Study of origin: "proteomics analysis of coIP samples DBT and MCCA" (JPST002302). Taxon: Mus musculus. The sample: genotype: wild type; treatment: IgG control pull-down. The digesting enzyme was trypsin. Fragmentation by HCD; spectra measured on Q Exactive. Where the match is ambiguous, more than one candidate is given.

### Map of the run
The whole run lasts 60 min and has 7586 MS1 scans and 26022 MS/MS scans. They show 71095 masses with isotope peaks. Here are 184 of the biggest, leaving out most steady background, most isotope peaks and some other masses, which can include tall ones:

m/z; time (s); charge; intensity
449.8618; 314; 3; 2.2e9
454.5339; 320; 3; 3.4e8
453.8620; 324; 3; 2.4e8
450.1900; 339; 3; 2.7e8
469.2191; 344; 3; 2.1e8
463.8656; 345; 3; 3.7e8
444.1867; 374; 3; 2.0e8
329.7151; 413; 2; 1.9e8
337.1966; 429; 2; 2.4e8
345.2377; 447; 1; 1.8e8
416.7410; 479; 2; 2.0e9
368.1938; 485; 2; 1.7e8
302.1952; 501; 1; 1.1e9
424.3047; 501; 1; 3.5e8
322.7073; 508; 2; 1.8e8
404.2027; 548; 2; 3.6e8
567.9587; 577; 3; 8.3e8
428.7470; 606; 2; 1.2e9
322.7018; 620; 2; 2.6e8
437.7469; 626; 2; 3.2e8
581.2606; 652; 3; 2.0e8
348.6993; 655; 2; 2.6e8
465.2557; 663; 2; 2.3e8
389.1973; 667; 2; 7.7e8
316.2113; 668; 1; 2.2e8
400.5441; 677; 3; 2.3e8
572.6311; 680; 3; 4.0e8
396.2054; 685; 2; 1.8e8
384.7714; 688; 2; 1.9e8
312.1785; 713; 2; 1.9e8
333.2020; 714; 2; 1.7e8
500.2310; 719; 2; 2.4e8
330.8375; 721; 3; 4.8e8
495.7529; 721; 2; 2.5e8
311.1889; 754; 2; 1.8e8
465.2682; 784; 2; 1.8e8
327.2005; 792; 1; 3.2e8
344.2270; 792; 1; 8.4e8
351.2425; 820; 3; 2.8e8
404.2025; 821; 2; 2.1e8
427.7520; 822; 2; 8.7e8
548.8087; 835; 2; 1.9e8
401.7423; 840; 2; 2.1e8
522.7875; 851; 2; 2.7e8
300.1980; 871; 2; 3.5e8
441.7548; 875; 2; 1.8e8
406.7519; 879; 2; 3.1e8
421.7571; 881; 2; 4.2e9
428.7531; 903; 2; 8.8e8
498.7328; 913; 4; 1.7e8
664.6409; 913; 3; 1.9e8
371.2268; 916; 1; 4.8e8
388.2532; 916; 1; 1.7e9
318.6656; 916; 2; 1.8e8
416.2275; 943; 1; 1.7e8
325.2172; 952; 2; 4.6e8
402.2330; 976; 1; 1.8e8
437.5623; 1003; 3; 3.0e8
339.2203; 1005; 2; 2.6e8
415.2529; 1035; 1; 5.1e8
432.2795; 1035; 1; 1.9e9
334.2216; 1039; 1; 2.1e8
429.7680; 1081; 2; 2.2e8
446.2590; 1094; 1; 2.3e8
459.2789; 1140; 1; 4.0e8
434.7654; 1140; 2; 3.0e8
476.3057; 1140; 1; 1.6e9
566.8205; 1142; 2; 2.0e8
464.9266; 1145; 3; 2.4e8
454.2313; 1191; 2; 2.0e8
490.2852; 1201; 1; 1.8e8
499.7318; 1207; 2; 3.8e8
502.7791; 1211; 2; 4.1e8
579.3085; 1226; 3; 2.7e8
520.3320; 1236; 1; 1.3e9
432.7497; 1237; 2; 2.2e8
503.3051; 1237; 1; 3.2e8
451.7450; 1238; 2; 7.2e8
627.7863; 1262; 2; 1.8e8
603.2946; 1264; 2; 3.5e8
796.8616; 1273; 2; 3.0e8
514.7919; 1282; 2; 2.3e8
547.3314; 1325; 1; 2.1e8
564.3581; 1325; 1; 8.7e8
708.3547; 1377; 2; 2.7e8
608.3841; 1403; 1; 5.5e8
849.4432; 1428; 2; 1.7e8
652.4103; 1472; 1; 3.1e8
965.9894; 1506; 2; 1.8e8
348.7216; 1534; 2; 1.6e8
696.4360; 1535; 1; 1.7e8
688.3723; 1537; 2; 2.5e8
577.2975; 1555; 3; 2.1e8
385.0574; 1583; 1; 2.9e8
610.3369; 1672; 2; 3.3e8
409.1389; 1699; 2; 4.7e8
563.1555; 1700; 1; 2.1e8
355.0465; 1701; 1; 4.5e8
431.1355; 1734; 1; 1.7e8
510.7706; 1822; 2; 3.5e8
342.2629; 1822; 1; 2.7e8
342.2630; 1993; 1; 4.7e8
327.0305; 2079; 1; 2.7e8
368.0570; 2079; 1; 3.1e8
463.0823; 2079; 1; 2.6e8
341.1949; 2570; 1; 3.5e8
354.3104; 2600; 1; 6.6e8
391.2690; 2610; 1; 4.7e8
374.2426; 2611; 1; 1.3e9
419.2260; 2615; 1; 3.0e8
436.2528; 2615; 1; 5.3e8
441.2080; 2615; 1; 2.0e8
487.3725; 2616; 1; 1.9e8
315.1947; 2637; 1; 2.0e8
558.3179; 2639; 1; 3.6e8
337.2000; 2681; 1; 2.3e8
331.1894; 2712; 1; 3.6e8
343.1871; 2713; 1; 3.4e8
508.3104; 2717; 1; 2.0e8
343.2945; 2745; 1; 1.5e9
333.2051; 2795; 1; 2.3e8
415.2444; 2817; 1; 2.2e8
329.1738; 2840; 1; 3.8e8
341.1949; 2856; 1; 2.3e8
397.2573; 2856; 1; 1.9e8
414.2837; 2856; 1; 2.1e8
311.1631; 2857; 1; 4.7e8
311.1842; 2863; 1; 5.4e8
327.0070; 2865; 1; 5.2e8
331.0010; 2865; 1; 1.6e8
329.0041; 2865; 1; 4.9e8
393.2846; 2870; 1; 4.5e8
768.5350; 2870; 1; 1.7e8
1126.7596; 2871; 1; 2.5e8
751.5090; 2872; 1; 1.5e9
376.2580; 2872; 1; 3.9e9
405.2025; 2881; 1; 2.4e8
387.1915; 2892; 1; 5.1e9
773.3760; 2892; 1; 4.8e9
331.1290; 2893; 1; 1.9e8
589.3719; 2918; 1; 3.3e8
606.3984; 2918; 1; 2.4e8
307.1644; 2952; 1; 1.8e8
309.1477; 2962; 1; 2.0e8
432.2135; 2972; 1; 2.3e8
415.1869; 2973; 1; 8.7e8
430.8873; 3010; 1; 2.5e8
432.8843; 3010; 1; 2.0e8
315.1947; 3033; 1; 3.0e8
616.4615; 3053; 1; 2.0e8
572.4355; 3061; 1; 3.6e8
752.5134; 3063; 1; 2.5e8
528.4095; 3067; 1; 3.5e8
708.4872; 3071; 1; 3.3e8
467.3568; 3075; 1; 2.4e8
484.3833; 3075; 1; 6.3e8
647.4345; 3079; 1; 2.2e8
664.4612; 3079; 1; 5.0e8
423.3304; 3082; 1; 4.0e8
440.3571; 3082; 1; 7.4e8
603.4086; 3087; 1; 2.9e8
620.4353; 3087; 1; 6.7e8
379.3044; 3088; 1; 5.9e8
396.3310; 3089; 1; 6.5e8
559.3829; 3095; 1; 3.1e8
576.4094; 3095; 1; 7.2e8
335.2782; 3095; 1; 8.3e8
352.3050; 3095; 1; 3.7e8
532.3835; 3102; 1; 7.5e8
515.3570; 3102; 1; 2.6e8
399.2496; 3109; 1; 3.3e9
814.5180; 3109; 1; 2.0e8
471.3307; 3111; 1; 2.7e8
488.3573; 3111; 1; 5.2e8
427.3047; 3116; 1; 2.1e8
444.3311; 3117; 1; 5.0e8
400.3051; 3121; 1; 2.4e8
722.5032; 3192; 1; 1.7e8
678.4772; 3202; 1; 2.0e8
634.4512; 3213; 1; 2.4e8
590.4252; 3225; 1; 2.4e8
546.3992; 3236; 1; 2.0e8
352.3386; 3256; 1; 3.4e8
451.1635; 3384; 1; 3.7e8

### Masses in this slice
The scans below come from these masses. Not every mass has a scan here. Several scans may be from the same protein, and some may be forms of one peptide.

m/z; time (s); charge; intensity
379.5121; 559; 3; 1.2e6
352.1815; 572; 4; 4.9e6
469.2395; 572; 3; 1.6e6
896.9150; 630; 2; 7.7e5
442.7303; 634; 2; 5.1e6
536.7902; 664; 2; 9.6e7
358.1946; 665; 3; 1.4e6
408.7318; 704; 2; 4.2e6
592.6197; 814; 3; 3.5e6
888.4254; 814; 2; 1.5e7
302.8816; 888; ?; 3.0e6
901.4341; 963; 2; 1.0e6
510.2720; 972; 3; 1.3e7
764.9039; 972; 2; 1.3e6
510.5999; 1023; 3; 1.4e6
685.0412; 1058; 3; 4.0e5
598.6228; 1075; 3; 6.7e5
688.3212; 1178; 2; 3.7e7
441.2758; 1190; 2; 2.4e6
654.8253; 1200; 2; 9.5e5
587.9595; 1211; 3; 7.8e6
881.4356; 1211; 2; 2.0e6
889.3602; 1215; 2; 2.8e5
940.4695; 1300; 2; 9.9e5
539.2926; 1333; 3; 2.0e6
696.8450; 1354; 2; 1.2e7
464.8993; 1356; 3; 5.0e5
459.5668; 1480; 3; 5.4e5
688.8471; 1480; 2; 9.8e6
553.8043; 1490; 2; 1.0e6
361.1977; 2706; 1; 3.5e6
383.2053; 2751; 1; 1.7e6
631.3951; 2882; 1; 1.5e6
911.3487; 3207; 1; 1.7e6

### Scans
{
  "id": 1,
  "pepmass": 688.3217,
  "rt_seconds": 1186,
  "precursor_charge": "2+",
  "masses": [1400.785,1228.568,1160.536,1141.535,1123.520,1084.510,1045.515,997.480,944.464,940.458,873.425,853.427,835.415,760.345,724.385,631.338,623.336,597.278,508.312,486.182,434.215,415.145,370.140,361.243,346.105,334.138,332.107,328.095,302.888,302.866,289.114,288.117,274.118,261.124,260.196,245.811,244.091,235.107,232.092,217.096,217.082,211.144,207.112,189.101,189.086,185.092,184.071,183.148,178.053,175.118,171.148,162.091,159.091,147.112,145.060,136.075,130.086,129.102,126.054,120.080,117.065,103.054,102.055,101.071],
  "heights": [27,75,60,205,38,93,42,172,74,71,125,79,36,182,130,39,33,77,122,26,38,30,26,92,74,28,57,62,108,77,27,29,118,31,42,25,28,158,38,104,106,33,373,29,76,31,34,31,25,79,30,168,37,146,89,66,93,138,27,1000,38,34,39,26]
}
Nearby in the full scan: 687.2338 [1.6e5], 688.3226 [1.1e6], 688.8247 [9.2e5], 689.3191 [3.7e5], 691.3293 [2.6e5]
Hits: {"FSGSGSETDFTLK": "confident"}
Matched peaks:
y1: 147.112
y2: 260.196
y3: 361.243
y4: 508.312
y5: 623.336
y6: 724.385
y7: 853.427
y8: 940.458
y9: 997.480
y10: 1084.510
y11: 1141.535
y12: 1228.568
b2: 235.107
y1-H2O: 129.102
y1-NH3: 130.086
y7-H2O: 835.415
y11-H2O: 1123.520
b2-H2O: 217.096
b3-H2O: 274.118
a2: 207.112
internal SG-CO: 117.065
internal SG: 145.060
internal SE-CO: 189.086
internal SE: 217.082
internal SGS: 232.092
internal SGSG: 289.114
imm(E): 102.055
imm(F): 120.080

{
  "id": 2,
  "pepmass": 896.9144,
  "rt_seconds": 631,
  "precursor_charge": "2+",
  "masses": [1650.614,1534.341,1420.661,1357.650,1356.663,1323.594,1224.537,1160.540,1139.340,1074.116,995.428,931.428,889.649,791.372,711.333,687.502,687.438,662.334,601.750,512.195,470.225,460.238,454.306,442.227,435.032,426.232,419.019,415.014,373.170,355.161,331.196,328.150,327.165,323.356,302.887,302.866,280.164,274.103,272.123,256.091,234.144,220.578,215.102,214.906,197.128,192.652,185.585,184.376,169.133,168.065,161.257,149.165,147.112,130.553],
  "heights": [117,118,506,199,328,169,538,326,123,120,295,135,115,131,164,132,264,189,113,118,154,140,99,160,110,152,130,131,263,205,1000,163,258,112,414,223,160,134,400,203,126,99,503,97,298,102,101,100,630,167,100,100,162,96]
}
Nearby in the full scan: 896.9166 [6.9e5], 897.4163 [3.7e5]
Hits: {"VDGTPVTQGM[+15.9949]ETTQ[+0.9840]PSK": "confident"}
Matched peaks:
y1: 147.112
y2: 234.144
y3: 331.196
y4: 460.238
y6: 662.334
y7: 791.372
y9: 995.428
y11: 1224.537
y12: 1323.594
y13: 1420.661
b2: 215.102
b3: 272.123
b4: 373.170
b5: 470.225
y4-H2O: 442.227
y9-CH4SO: 931.428
y11-CH4SO: 1160.540
y13-CH4SO: 1356.663
b4-H2O: 355.161
internal PV-CO: 169.133
internal PV: 197.128
internal DGT-H2O: 256.091
internal DGT: 274.103
internal TQ[+0.9840]P: 328.150
internal PVTQ: 426.232

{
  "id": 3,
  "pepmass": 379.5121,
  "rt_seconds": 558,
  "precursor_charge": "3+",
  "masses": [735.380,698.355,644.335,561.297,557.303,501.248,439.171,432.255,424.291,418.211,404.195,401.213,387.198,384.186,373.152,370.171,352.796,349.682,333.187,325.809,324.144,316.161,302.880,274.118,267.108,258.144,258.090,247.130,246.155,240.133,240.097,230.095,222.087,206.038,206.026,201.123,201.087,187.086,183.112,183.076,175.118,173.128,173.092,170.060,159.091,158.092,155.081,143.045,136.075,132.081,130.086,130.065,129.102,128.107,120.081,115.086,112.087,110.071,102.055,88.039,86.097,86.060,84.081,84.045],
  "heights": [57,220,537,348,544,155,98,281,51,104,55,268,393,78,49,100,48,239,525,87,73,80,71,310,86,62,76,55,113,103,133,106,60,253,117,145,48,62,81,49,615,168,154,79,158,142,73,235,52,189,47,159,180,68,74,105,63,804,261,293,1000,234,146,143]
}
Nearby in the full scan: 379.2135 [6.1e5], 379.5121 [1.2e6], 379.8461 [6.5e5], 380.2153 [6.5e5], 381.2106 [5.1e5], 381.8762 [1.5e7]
Hits: {"DWHHEVSAR": "confident"}
Matched peaks:
y1: 175.118
y2: 246.155
y3: 333.187
y4: 432.255
y5: 561.297
y6: 698.355
y6++: 349.682
y7++: 418.211
b3: 439.171
y1-NH3: 158.092
y3-NH3: 316.161
a1: 88.039
a2: 274.118
internal VSA-H2O: 240.133
internal VSA: 258.144
imm(E-H2O): 84.045
imm(E): 102.055
imm(H): 110.071
imm(R-NH3): 112.087
imm(W): 159.091

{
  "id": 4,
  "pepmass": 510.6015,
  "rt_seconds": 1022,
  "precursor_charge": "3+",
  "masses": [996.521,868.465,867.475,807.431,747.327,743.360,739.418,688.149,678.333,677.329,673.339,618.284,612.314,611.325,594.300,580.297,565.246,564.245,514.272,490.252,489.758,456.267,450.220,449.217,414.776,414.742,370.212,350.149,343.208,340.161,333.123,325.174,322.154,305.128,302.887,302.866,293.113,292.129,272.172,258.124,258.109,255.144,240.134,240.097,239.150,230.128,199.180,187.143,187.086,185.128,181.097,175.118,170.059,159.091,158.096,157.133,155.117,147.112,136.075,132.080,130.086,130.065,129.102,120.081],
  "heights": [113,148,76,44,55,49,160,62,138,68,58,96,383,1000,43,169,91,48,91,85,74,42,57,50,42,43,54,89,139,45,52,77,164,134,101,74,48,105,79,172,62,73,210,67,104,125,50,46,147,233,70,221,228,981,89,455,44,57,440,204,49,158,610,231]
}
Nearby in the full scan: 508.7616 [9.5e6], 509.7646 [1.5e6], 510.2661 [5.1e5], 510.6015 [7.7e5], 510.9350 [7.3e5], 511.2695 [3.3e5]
Hits: {"LAWYQQ[+0.9840]KPGNAPR": "leaning", "LAWYQ[+0.9840]QKPGNAPR": "doubtful"}
Matched peaks (top candidate):
y1: 175.118
y2: 272.172
y3: 343.208
y5: 514.272
y6: 611.325
y7: 739.418
y7++: 370.212
y8: 868.465
y9: 996.521
y10++: 580.297
y11++: 673.339
b2: 185.128
b10++: 594.300
b12++: 678.333
y2-NH3: 255.144
y9-NH3++: 490.252
a2: 157.133
internal AW-CO: 230.128
internal QQ[+0.9840]: 258.109
internal AW: 258.124
internal YQ: 292.129
internal WY-CO: 322.154
internal PGNA: 340.161
internal WY: 350.149
imm(Y): 136.075
imm(W): 159.091

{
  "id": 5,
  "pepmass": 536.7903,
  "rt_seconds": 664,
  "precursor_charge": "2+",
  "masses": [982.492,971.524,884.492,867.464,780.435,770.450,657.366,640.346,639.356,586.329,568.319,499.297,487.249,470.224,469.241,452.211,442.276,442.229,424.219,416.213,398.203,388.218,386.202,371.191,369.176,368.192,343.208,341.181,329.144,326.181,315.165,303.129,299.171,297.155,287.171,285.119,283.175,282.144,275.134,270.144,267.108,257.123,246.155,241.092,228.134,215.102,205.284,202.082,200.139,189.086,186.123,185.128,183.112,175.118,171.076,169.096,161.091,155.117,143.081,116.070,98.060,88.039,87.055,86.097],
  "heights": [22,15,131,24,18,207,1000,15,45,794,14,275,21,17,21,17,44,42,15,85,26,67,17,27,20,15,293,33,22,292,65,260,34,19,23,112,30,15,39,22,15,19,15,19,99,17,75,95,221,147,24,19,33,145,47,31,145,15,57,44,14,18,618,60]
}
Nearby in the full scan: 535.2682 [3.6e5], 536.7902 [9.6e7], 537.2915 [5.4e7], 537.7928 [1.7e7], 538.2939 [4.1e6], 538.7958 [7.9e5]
Hits: {"TSNLASGVPAR": "confident"}
Matched peaks:
y1: 175.118
y2: 246.155
y3: 343.208
y4: 442.276
y5: 499.297
y6: 586.329
y7: 657.366
y8: 770.450
y9: 884.492
y10: 971.524
b2: 189.086
b3: 303.129
b4: 416.213
b5: 487.249
y3-NH3: 326.181
y6-H2O: 568.319
y7-H2O: 639.356
y9-NH3: 867.464
b2-H2O: 171.076
b3-H2O: 285.119
b4-H2O: 398.203
b5-H2O: 469.241
b5-NH3: 470.224
a2: 161.091
a3: 275.134
a4: 388.218
internal PA: 169.096
internal LA: 185.128
internal NL-CO: 200.139
internal SN: 202.082
internal NL: 228.134
internal SNL-H2O: 297.155
internal NLA: 299.171
internal SNL: 315.165
internal SGVP: 341.181
internal SNLA: 386.202
imm(L/I): 86.097
imm(N): 87.055

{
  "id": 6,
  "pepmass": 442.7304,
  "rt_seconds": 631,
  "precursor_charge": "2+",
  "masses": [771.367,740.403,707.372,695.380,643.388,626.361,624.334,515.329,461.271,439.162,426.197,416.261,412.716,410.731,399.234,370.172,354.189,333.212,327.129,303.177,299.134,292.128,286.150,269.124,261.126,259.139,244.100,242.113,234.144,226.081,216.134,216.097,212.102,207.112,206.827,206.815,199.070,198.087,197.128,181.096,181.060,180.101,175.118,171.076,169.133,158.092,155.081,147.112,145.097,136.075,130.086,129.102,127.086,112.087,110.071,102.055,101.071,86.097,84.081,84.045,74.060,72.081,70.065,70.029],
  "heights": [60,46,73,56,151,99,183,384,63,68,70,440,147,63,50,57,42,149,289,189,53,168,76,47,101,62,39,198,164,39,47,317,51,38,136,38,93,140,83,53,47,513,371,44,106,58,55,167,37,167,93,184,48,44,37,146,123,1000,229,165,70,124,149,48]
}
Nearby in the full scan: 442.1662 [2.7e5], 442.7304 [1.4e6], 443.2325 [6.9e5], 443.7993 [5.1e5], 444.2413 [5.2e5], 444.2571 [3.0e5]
Hits: {"LM[+15.9949]YQVSK": "fairly confident"}
Matched peaks:
y1: 147.112
y2: 234.144
y3: 333.212
y4: 461.271
y5: 624.334
y6: 771.367
b2: 261.126
y1-H2O: 129.102
y1-NH3: 130.086
y2-H2O: 216.134
y6-CH4SO: 707.372
b2-CH4SO: 197.128
prec-CH4SO++: 410.731
internal M[+15.9949]YQ: 439.162
imm(V): 72.081
imm(Q-NH3): 84.045
imm(K-NH3): 84.081
imm(L/I): 86.097
imm(Q): 101.071
imm(Y): 136.075

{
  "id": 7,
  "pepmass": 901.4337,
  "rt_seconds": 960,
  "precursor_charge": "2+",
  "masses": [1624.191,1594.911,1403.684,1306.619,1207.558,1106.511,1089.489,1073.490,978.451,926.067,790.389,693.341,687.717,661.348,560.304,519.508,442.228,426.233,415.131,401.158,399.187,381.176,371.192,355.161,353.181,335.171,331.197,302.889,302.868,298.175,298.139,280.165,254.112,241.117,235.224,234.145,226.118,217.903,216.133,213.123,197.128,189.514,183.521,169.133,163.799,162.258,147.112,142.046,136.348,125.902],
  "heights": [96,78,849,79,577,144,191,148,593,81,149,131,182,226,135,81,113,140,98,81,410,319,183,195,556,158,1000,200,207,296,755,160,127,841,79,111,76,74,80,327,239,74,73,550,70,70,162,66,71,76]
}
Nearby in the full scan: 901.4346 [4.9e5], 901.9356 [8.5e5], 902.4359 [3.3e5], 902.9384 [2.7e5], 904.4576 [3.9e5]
Against scan 2, the neutral mass is about 9.04 Da heavier. Shared peaks include scan 2's y1, y2 and y3.
Hits: {"[+26.0157]-VDGTPVTQGMETTQPSK": "fairly confident"}
Matched peaks:
y1: 147.112
y2: 234.145
y3: 331.197
y5: 560.304
y6: 661.348
y7: 790.389
y9: 978.451
y10: 1106.511
y11: 1207.558
y12: 1306.619
y13: 1403.684
b2: 241.117
b3: 298.139
b4: 399.187
y2-H2O: 216.133
y4-NH3: 442.228
y10-NH3: 1089.489
y13-H2O++: 693.341
b4-H2O: 381.176
a2: 213.123
a4: 371.192
internal PV-CO: 169.133
internal PV: 197.128
internal QP: 226.118
internal TPV-H2O: 280.165
internal TPV: 298.175
internal PVTQ: 426.233

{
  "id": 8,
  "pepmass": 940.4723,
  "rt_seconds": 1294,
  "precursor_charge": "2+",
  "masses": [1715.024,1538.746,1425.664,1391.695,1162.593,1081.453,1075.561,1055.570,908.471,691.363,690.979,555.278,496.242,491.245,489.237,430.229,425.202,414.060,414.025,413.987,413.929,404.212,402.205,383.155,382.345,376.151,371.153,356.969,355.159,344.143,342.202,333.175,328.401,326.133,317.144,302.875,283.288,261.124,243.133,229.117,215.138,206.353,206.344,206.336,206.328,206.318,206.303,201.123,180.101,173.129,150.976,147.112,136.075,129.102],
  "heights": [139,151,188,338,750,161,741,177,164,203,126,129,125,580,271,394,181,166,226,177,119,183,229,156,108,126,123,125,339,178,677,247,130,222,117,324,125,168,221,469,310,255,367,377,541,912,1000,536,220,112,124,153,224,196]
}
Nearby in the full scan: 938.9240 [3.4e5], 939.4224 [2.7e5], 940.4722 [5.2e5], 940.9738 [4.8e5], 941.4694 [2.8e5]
Hits: {"DILM[+15.9949]TQSPSSLTVSAGEK": "confident"}
Matched peaks:
y1: 147.112
y3: 333.175
y4: 404.212
y5: 491.245
y7: 691.363
y11: 1075.561
y12: 1162.593
y14: 1391.695
y15: 1538.746
b2: 229.117
b3: 342.202
b4: 489.237
y1-H2O: 129.102
a2: 201.123
prec-CH4SO++: 908.471
internal TQS: 317.144

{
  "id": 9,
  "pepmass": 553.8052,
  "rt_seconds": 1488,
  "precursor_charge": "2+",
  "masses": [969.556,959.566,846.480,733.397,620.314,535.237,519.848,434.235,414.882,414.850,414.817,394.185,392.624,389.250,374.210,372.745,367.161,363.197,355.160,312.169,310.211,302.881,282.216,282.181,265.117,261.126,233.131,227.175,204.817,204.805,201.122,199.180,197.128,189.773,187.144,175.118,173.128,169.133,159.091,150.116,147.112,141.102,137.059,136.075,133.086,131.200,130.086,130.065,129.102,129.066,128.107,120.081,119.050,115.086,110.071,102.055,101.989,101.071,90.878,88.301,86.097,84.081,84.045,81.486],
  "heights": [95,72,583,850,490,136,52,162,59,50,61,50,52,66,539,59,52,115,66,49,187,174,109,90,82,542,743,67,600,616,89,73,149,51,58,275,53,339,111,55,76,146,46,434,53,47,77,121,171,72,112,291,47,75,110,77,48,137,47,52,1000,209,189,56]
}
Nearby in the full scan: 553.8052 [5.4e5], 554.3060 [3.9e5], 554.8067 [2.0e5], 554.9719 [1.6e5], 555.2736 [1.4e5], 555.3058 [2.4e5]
Hits: {"M[+15.9949]LIIWASTR": "confident"}
Matched peaks:
y1: 175.118
y3: 363.197
y4: 434.235
y5: 620.314
y6: 733.397
y7: 846.480
y8: 959.566
b2: 261.126
b3: 374.210
b2-CH4SO: 197.128
b3-CH4SO: 310.211
a2: 233.131
internal LI-CO: 199.180
internal LI: 227.175
imm(L/I): 86.097
imm(W): 159.091

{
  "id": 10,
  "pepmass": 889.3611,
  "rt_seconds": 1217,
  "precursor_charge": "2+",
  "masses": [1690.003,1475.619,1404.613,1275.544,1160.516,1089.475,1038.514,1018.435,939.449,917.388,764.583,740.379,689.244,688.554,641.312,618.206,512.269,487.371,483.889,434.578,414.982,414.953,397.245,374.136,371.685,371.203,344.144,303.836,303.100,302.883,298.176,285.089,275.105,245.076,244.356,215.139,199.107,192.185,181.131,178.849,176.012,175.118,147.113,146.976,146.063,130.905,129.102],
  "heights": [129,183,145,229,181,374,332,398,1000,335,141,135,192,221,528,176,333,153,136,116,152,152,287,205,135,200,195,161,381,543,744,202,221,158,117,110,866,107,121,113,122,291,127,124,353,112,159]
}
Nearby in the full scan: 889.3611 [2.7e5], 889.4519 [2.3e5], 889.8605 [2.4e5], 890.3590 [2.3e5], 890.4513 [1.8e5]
Hits: {"[+42.0106]-MEAEDAATYYC[+57.0215]QQR": "leaning"}
Matched peaks:
y1: 175.118
y6: 917.388
y7: 1018.435
y8: 1089.475
y9: 1160.516
y10: 1275.544
y12: 1475.619
b2: 303.100
b3: 374.136
b5: 618.206
b6: 689.244
b2-H2O: 285.089
a1: 146.063
a2: 275.105

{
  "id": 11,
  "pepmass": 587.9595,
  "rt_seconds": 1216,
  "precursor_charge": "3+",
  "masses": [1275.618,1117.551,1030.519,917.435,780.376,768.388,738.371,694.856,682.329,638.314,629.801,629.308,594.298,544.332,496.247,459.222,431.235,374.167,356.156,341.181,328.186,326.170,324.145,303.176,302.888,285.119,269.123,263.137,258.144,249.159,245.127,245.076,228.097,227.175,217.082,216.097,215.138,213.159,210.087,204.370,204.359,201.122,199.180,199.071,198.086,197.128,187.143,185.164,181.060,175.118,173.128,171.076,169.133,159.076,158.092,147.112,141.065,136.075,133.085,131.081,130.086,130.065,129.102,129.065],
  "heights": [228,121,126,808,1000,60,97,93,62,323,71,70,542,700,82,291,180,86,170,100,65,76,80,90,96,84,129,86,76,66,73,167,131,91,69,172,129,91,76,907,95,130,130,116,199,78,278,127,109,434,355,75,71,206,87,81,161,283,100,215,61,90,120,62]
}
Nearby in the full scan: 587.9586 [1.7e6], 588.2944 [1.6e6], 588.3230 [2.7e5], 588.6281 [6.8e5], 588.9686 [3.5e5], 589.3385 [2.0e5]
Hits: {"ASQSIGTSIHWYQQR": "confident"}
Matched peaks:
y1: 175.118
y2: 303.176
y3: 431.235
y4: 594.298
y5: 780.376
y6: 917.435
y6++: 459.222
y7: 1030.519
y8: 1117.551
y10: 1275.618
y10++: 638.314
y11++: 694.856
y12++: 738.371
b2: 159.076
b4: 374.167
y1-NH3: 158.092
y10-H2O++: 629.308
y10-NH3++: 629.801
b2-H2O: 141.065
b3-H2O: 269.123
b4-H2O: 356.156
a2: 131.081
internal SI-CO: 173.128
internal SQ-H2O: 198.086
internal SI: 201.122
internal SQ: 216.097
internal SIG: 258.144
internal HW: 324.145
imm(Y): 136.075

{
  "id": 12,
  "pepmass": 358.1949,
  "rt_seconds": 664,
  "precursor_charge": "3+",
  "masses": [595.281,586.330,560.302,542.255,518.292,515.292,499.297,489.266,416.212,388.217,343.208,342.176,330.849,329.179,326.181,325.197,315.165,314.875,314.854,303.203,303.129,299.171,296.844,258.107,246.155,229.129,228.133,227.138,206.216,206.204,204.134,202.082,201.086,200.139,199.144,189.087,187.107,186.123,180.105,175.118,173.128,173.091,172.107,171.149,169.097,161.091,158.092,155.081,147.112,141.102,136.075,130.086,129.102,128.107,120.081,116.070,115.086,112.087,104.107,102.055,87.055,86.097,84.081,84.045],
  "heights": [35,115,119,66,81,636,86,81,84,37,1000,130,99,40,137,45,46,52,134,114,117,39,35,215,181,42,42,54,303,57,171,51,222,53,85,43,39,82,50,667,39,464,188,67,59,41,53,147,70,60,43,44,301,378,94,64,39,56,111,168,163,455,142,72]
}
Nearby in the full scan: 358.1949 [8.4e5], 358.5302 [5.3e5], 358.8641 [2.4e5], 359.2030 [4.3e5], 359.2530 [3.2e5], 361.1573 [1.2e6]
The same neutral mass as scan 5, at another charge and at about the same time. The peaks in common include that scan's b2, b3, b4, y1, y2, y3, y5 and y6.
Hits: {"TSNLASGVPAR": "confident"}
Matched peaks:
y1: 175.118
y2: 246.155
y3: 343.208
y3++: 172.107
y5: 499.297
y6: 586.330
b2: 189.087
b3: 303.129
b4: 416.212
y1-NH3: 158.092
y2-NH3: 229.129
y3-H2O: 325.197
y3-NH3: 326.181
a2: 161.091
a4: 388.217
internal NLA: 299.171
internal SNL: 315.165
internal LASG: 329.179
imm(L/I): 86.097
imm(N): 87.055
imm(R-NH3): 112.087

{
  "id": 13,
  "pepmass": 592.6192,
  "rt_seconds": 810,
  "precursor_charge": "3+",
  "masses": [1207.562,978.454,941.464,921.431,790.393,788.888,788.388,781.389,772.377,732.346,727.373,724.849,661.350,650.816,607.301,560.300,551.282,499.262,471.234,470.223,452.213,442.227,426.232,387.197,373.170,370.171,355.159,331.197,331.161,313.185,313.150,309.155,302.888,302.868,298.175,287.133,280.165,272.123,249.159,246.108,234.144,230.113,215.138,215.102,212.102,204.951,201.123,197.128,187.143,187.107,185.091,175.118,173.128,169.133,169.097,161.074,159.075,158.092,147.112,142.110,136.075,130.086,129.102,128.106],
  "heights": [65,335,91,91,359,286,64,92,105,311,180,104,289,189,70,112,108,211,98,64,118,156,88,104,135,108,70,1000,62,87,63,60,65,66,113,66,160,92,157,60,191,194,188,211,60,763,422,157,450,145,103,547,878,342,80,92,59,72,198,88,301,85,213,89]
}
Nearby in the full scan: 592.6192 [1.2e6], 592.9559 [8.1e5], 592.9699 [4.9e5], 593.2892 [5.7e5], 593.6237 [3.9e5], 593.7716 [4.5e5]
Relative to scan 7, the neutral mass is about 26.02 Da lighter. The peaks in common include scan 7's y1, y2, y3, y5, y6, y7, y9 and y11. Moved by the same mass: scan 7's b2 to 215.102, b3 to 272.123, b4 to 373.170.
Hits: {"VDGTPVTQGMETTQPSK": "confident"}
Matched peaks:
y1: 147.112
y2: 234.144
y3: 331.197
y5: 560.300
y6: 661.350
y7: 790.393
y8: 921.431
y9: 978.454
y11: 1207.562
b2: 215.102
b3: 272.123
b4: 373.170
b5: 470.223
y1-H2O: 129.102
y1-NH3: 130.086
y3-H2O: 313.185
y4-NH3: 442.227
y7-H2O: 772.377
b4-H2O: 355.159
b5-H2O: 452.213
b6-H2O: 551.282
a2: 187.107
internal TPV-H2O: 280.165
internal TQG: 287.133
internal TPV: 298.175
internal QPS: 313.150
internal TTQ: 331.161
internal PVTQ: 426.232

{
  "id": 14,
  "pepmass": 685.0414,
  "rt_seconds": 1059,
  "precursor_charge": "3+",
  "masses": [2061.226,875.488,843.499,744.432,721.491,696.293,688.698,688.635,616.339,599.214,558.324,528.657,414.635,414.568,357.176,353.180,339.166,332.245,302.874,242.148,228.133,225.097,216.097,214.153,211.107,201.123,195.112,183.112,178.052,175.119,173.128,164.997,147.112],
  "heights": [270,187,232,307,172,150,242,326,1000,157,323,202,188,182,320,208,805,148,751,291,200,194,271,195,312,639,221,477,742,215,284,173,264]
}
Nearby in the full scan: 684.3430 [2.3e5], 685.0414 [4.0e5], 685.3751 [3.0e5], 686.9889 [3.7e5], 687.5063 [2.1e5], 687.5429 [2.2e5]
Hits: no confident match

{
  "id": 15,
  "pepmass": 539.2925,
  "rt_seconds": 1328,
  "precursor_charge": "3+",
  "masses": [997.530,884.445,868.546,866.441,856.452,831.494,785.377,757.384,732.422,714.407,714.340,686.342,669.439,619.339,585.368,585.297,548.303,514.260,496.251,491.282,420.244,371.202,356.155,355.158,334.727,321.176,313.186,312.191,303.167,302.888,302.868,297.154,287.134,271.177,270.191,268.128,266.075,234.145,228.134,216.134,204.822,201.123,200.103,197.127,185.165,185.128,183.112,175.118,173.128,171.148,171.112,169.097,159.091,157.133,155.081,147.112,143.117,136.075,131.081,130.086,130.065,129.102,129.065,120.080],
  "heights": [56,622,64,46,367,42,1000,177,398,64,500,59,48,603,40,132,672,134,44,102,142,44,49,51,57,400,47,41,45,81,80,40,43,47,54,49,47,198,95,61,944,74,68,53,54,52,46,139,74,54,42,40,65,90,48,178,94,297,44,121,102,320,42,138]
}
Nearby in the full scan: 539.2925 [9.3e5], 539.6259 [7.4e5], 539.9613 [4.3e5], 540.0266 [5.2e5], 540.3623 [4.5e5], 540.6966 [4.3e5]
Hits: {"LREDAEAVLAGAVSSK": "confident"}
Matched peaks:
y1: 147.112
y2: 234.145
y3: 321.176
y4: 420.244
y5: 491.282
y6: 548.303
y7: 619.339
y8: 732.422
y9: 831.494
b2: 270.191
b4: 514.260
b5: 585.297
b6: 714.340
b7: 785.377
b8: 884.445
b9: 997.530
y1-H2O: 129.102
y1-NH3: 130.086
y2-H2O: 216.134
y3-H2O: 303.167
y8-H2O: 714.407
b4-H2O: 496.251
b8-H2O: 866.441
a6: 686.342
a7: 757.384
a8: 856.452
internal AG: 129.065
internal AV-CO: 143.117
internal LA-CO: 157.133
internal AV: 171.112
internal LA: 185.128
internal AGA: 200.103
internal GAV: 228.134
internal LAGA: 313.186

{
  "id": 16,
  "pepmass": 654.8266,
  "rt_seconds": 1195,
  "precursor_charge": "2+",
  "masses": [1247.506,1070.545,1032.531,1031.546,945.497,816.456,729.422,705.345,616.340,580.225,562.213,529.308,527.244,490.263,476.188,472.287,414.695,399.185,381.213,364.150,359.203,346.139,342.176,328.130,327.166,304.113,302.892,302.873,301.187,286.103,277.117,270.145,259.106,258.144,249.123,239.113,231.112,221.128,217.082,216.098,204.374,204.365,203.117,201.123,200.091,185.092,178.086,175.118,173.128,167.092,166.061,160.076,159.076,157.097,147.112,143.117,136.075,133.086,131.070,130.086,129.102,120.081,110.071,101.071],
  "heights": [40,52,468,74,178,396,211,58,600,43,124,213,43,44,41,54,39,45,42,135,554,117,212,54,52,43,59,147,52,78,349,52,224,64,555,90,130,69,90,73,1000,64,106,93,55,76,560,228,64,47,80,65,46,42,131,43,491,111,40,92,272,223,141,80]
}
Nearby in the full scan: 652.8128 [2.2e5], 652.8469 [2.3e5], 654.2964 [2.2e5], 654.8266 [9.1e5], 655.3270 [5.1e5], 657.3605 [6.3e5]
Hits: {"[+42.0106]-YASESISGIPSR": "fairly confident"}
Matched peaks:
y1: 175.118
y3: 359.203
y4: 472.287
y5: 529.308
y6: 616.340
y7: 729.422
y8: 816.456
y9: 945.497
y10: 1032.531
b2: 277.117
b3: 364.150
b5: 580.225
y3-NH3: 342.176
b2-H2O: 259.106
b3-H2O: 346.139
b5-H2O: 562.213
a1: 178.086
a2: 249.123
internal PS-CO: 157.097
internal AS: 159.076
internal SI-CO: 173.128
internal PS: 185.092
internal SI: 201.123
internal SE: 217.082
internal ISG: 258.144
internal SES-H2O: 286.103
internal SES: 304.113
imm(Y): 136.075

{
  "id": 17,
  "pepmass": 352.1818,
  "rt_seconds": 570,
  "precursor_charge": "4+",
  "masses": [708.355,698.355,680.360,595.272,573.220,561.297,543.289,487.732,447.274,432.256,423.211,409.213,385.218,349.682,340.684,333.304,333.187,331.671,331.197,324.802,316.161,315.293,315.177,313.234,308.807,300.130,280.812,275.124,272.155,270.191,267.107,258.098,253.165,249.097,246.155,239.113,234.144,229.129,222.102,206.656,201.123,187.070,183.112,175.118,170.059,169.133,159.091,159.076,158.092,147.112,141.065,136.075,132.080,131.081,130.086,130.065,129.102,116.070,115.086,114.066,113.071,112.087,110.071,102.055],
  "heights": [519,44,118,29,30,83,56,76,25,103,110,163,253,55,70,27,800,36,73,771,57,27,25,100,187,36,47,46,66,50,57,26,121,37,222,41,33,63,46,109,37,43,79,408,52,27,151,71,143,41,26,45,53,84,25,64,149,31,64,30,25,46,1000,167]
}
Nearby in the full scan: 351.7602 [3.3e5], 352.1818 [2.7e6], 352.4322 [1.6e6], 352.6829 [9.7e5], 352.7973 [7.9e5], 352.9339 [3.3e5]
Against scan 3, the neutral mass is about 269.18 Da heavier. The peaks in common include scan 3's y1, y2, y3, y4, y5, y6 and y6++. Moved by the same mass: scan 3's b3 to 708.355 (b5 here).
Hits: {"LRDWHHEVSAR": "confident"}
Matched peaks:
y1: 175.118
y2: 246.155
y3: 333.187
y4: 432.256
y5: 561.297
y6: 698.355
y6++: 349.682
b2: 270.191
b3: 385.218
b5: 708.355
b6++: 423.211
b7++: 487.732
y1-NH3: 158.092
y2-NH3: 229.129
y3-H2O: 315.177
y3-NH3: 316.161
y5-H2O: 543.289
b2-NH3: 253.165
a5: 680.360
internal SA-CO: 131.081
internal SA-H2O: 141.065
internal SA: 159.076
internal HE-CO: 239.113
internal HE-H2O: 249.097
internal HE: 267.107
internal HH: 275.124
internal RDWH: 595.272
imm(E): 102.055
imm(H): 110.071
imm(R-NH3): 112.087
imm(W): 159.091

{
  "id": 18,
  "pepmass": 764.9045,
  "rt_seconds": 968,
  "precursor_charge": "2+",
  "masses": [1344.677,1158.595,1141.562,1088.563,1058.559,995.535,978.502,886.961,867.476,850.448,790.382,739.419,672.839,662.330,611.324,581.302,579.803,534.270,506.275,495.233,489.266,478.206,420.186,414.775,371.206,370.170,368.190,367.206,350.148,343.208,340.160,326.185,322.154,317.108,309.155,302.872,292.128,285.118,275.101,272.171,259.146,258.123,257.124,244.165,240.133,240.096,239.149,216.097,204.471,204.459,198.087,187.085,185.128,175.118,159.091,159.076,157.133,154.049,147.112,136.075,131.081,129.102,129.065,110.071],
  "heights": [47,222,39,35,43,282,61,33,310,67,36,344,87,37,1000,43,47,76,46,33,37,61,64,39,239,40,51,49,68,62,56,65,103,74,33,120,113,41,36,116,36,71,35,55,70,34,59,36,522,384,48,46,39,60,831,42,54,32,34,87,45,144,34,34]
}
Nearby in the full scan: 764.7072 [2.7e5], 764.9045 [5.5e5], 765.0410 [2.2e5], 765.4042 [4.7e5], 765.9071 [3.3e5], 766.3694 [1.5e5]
Hits: {"LAWYQQKPGNAPR": "confident"}
Matched peaks:
y1: 175.118
y2: 272.171
y3: 343.208
y6: 611.324
y7: 739.419
y8: 867.476
y9: 995.535
y10: 1158.595
y10++: 579.803
y11: 1344.677
y11++: 672.839
b2: 185.128
b3: 371.206
b4: 534.270
b5: 662.330
b6: 790.382
y3-NH3: 326.185
y8-NH3: 850.448
y9-NH3: 978.502
y10-NH3: 1141.562
a2: 157.133
a4: 506.275
internal QQ: 257.124
internal AW: 258.123
internal YQ: 292.128
internal WY-CO: 322.154
internal PGNA: 340.160
internal WY: 350.148
internal YQQ: 420.186
internal WYQ: 478.206
imm(Y): 136.075
imm(W): 159.091

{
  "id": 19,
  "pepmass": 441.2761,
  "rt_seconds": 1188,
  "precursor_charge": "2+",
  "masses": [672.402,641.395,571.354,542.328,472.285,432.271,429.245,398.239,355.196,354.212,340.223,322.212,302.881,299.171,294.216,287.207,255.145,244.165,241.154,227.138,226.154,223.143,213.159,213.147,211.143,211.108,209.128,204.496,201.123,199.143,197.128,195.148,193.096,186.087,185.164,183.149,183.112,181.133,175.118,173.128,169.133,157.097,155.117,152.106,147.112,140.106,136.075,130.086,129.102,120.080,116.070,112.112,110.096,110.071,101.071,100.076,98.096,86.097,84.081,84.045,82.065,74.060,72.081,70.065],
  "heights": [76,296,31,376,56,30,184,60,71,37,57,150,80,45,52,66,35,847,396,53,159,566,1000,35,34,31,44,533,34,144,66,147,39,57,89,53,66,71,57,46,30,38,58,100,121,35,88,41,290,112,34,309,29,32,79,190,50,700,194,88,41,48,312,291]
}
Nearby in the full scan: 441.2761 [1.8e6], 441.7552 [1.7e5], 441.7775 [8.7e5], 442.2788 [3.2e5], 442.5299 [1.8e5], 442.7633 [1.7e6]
Hits: {"[+26.0157]-LTVLGQPK": "fairly confident"}
Matched peaks:
y1: 147.112
y2: 244.165
y4: 429.245
y5: 542.328
y6: 641.395
b1: 140.106
b2: 241.154
b3: 340.223
y1-H2O: 129.102
y1-NH3: 130.086
y2-H2O: 226.154
y2-NH3: 227.138
y3-H2O: 354.212
y3-NH3: 355.196
b2-H2O: 223.143
b3-H2O: 322.212
a1: 112.112
a2: 213.159
prec-H2O++: 432.271
internal TV-CO: 173.128
internal TV-H2O: 183.112
internal GQ: 186.087
internal TV: 201.123
internal LGQ: 299.171
internal VLGQ: 398.239
imm(P): 70.065
imm(V): 72.081
imm(T): 74.060
imm(Q-NH3): 84.045
imm(K-NH3): 84.081
imm(L/I): 86.097
imm(Q): 101.071

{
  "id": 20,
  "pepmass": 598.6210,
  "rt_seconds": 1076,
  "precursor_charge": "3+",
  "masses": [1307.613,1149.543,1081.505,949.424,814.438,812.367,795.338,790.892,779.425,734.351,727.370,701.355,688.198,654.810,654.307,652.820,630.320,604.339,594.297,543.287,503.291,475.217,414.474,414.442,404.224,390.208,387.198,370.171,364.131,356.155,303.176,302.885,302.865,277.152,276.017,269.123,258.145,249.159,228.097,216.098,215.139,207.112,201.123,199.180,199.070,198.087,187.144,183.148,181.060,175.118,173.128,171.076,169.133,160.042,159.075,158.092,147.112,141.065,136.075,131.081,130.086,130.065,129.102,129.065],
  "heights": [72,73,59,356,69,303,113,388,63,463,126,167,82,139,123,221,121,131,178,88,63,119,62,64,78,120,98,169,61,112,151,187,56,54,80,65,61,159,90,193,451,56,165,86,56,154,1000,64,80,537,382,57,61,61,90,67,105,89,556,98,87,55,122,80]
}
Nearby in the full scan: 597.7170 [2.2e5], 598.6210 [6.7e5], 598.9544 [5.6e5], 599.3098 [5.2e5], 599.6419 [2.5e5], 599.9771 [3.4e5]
Against scan 11, the neutral mass is about 31.98 Da heavier. Recurring here: scan 11's b2, y1, y2 and y4. Moved by the same mass, divided by the ion's charge: scan 11's y5 to 812.367, y6 to 949.424, y6++ to 475.217, y8 to 1149.543, y10 to 1307.613.
Hits: {"ASQSIGTSIHW[+31.9898]YQQR": "fairly confident"}
Matched peaks:
y1: 175.118
y2: 303.176
y4: 594.297
y5: 812.367
y6: 949.424
y6++: 475.217
y8: 1149.543
y10: 1307.613
y10++: 654.307
b2: 159.075
y1-NH3: 158.092
y5-NH3: 795.338
b2-H2O: 141.065
b3-H2O: 269.123
b4-H2O: 356.155
a2: 131.081
internal SIG: 258.145
imm(Y): 136.075
y10++ M+1: 654.810

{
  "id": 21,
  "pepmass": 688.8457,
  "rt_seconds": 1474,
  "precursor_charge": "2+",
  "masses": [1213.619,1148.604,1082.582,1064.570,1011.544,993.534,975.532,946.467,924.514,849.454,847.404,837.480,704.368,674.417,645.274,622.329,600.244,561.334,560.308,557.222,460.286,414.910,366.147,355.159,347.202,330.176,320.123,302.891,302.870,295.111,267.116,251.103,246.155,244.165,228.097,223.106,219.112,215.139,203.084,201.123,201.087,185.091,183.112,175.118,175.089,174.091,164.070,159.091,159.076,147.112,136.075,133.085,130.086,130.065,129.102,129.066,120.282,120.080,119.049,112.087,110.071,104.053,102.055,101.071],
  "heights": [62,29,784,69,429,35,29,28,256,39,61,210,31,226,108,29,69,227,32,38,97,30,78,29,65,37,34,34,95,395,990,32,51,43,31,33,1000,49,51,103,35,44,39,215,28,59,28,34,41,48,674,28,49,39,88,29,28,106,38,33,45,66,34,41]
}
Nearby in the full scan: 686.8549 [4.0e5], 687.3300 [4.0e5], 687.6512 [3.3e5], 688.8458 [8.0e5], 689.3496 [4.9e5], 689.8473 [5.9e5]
Hits: {"YMASSYLTLTAR": "confident"}
Matched peaks:
y1: 175.118
y2: 246.155
y3: 347.202
y4: 460.286
y5: 561.334
y6: 674.417
y7: 837.480
y8: 924.514
y9: 1011.544
y10: 1082.582
y11: 1213.619
b2: 295.111
b3: 366.147
y3-NH3: 330.176
y9-H2O: 993.534
y10-H2O: 1064.570
a2: 267.116
internal AS: 159.076
internal MA-CO: 175.089
internal MA: 203.084
internal LT: 215.139
internal SY-CO: 223.106
internal SY: 251.103
imm(M): 104.053
imm(R-NH3): 112.087
imm(Y): 136.075

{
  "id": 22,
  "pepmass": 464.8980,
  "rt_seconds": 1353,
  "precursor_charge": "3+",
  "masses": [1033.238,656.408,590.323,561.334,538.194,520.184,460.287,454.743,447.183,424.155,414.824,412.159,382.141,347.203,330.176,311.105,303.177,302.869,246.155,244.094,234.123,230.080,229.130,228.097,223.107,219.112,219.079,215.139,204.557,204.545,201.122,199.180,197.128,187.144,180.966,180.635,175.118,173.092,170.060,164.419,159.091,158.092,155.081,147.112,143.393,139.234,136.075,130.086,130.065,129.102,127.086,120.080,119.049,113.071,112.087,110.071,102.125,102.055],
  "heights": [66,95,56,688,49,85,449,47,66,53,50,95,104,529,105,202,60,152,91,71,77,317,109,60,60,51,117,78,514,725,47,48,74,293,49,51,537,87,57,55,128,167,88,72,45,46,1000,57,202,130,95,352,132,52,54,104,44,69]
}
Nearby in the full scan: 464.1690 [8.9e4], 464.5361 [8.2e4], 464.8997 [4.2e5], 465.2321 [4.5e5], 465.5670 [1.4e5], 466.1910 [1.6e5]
Against scan 21, the neutral mass is about 16.00 Da heavier. Recurring here: scan 21's y1, y2, y3, y4 and y5. Shifted by that mass: scan 21's b2 to 311.105, b3 to 382.141.
Hits: {"YM[+15.9949]ASSYLTLTAR": "confident"}
Matched peaks:
y1: 175.118
y2: 246.155
y3: 347.203
y4: 460.287
y5: 561.334
b2: 311.105
b3: 382.141
y1-NH3: 158.092
y2-NH3: 229.130
y3-NH3: 330.176
y6-H2O: 656.408
b5-H2O: 538.194
internal TA-H2O: 155.081
internal TA: 173.092
internal LT-CO: 187.144
internal LT-H2O: 197.128
internal LT: 215.139
internal M[+15.9949]A: 219.079
imm(R-NH3): 112.087
imm(Y): 136.075

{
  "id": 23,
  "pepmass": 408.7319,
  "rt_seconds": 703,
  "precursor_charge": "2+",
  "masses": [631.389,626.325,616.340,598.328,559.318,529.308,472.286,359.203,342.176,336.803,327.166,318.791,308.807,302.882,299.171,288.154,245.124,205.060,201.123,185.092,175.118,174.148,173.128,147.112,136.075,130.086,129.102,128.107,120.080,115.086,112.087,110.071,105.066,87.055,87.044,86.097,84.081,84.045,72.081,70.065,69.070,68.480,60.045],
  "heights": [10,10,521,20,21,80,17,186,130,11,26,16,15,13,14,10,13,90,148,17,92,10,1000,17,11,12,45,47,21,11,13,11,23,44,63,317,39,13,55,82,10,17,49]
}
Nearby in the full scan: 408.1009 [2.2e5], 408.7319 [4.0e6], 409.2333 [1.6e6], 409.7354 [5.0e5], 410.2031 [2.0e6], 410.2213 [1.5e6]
Relative to scan 16, this peptide measures about 492.19 Da lighter. Shared peaks include that scan's y1, y3, y4, y5 and y6.
Hits: {"SISGIPSR": "confident"}
Matched peaks:
y1: 175.118
y3: 359.203
y4: 472.286
y5: 529.308
y6: 616.340
b2: 201.123
b3: 288.154
y2-NH3: 245.124
y3-NH3: 342.176
y6-H2O: 598.328
b4-H2O: 327.166
a1: 60.045
a2: 173.128
internal PS: 185.092
imm(P): 70.065
imm(L/I): 86.097
imm(R-NH3): 112.087

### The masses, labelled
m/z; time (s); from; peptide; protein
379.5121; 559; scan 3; DWHHEVSAR; Pdlim5 (or a close relative)
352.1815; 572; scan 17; LRDWHHEVSAR; Pdlim5 (or a close relative)
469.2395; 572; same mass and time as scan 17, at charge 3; LRDWHHEVSAR; Pdlim5 (or a close relative)
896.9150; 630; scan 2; VDGTPVTQGM[+15.9949]ETTQ[+0.9840]PSK; Iglv2
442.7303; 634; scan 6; LM[+15.9949]YQVSK; Igkv1-132
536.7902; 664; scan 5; TSNLASGVPAR; Anti-VIPase light chain variable region (Q8K1F2)
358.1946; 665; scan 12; TSNLASGVPAR; Anti-VIPase light chain variable region (Q8K1F2)
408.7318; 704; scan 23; SISGIPSR; Igkv5-48
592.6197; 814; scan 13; VDGTPVTQGMETTQPSK; Iglv2
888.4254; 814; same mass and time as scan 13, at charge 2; VDGTPVTQGMETTQPSK; Iglv2
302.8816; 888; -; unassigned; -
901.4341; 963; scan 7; [+26.0157]-VDGTPVTQGMETTQPSK; Iglv2
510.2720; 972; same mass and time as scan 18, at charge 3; LAWYQQKPGNAPR; scFv 6H8
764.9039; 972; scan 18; LAWYQQKPGNAPR; scFv 6H8
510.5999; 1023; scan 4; LAWYQQ[+0.9840]KPGNAPR (site uncertain); scFv 6H8
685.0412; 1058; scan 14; unassigned; -
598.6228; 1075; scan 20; ASQSIGTSIHW[+31.9898]YQQR; Igkv5-48
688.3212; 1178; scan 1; FSGSGSETDFTLK; Igkv1-132
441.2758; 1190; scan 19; [+26.0157]-LTVLGQPK; Iglv2
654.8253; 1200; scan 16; [+42.0106]-YASESISGIPSR; Igkv5-48
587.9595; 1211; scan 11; ASQSIGTSIHWYQQR; Igkv5-48
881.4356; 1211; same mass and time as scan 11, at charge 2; ASQSIGTSIHWYQQR; Igkv5-48
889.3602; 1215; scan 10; [+42.0106]-MEAEDAATYYC[+57.0215]QQR (uncertain); Anti-VIPase light chain variable region (Q8K1F2), if the peptide is right
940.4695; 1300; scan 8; DILM[+15.9949]TQSPSSLTVSAGEK; Igkv8-34
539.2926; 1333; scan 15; LREDAEAVLAGAVSSK; Slc25a42
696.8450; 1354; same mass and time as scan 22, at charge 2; YM[+15.9949]ASSYLTLTAR; Iglv2
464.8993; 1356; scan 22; YM[+15.9949]ASSYLTLTAR; Iglv2
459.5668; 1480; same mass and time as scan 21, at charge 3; YMASSYLTLTAR; Iglv2
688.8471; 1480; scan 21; YMASSYLTLTAR; Iglv2
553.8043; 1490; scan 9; M[+15.9949]LIIWASTR; Igkv8-34
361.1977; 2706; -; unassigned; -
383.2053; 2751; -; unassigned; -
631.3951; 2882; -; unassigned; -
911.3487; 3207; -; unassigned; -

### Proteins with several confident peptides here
- Scans 1 and 6: 2 peptides of Immunoglobulin kappa variable 1-132 (Igkv1-132, A0A0B4J1H9). These scans cover residues 72-78 and 87-99 of its 120 residues.
- Scans 2, 7, 13, 19, 21 and 22: 3 peptides of LOC207685 protein (Iglv2, A4FU62). These scans cover residues 125-132, 172-188 and 194-205 of its 233 residues.
- Scans 3 and 17: 2 peptides of Isoform 3 of PDZ and LIM domain protein 5 (Pdlim5, Q8CI51-3). These scans cover residues 224-234 of its 239 residues. Each could also come from a close relative.
- Scans 8 and 9: 2 peptides of Immunoglobulin kappa variable 8-34 (Igkv8-34, A0A0G2JDU0). These scans cover residues 21-38 and 72-80 of its 121 residues.
- Scans 11, 16, 20 and 23: 3 peptides of Immunoglobulin kappa variable 5-48 (Igkv5-48, P01642). These scans cover residues 45-59 and 70-81 of its 115 residues.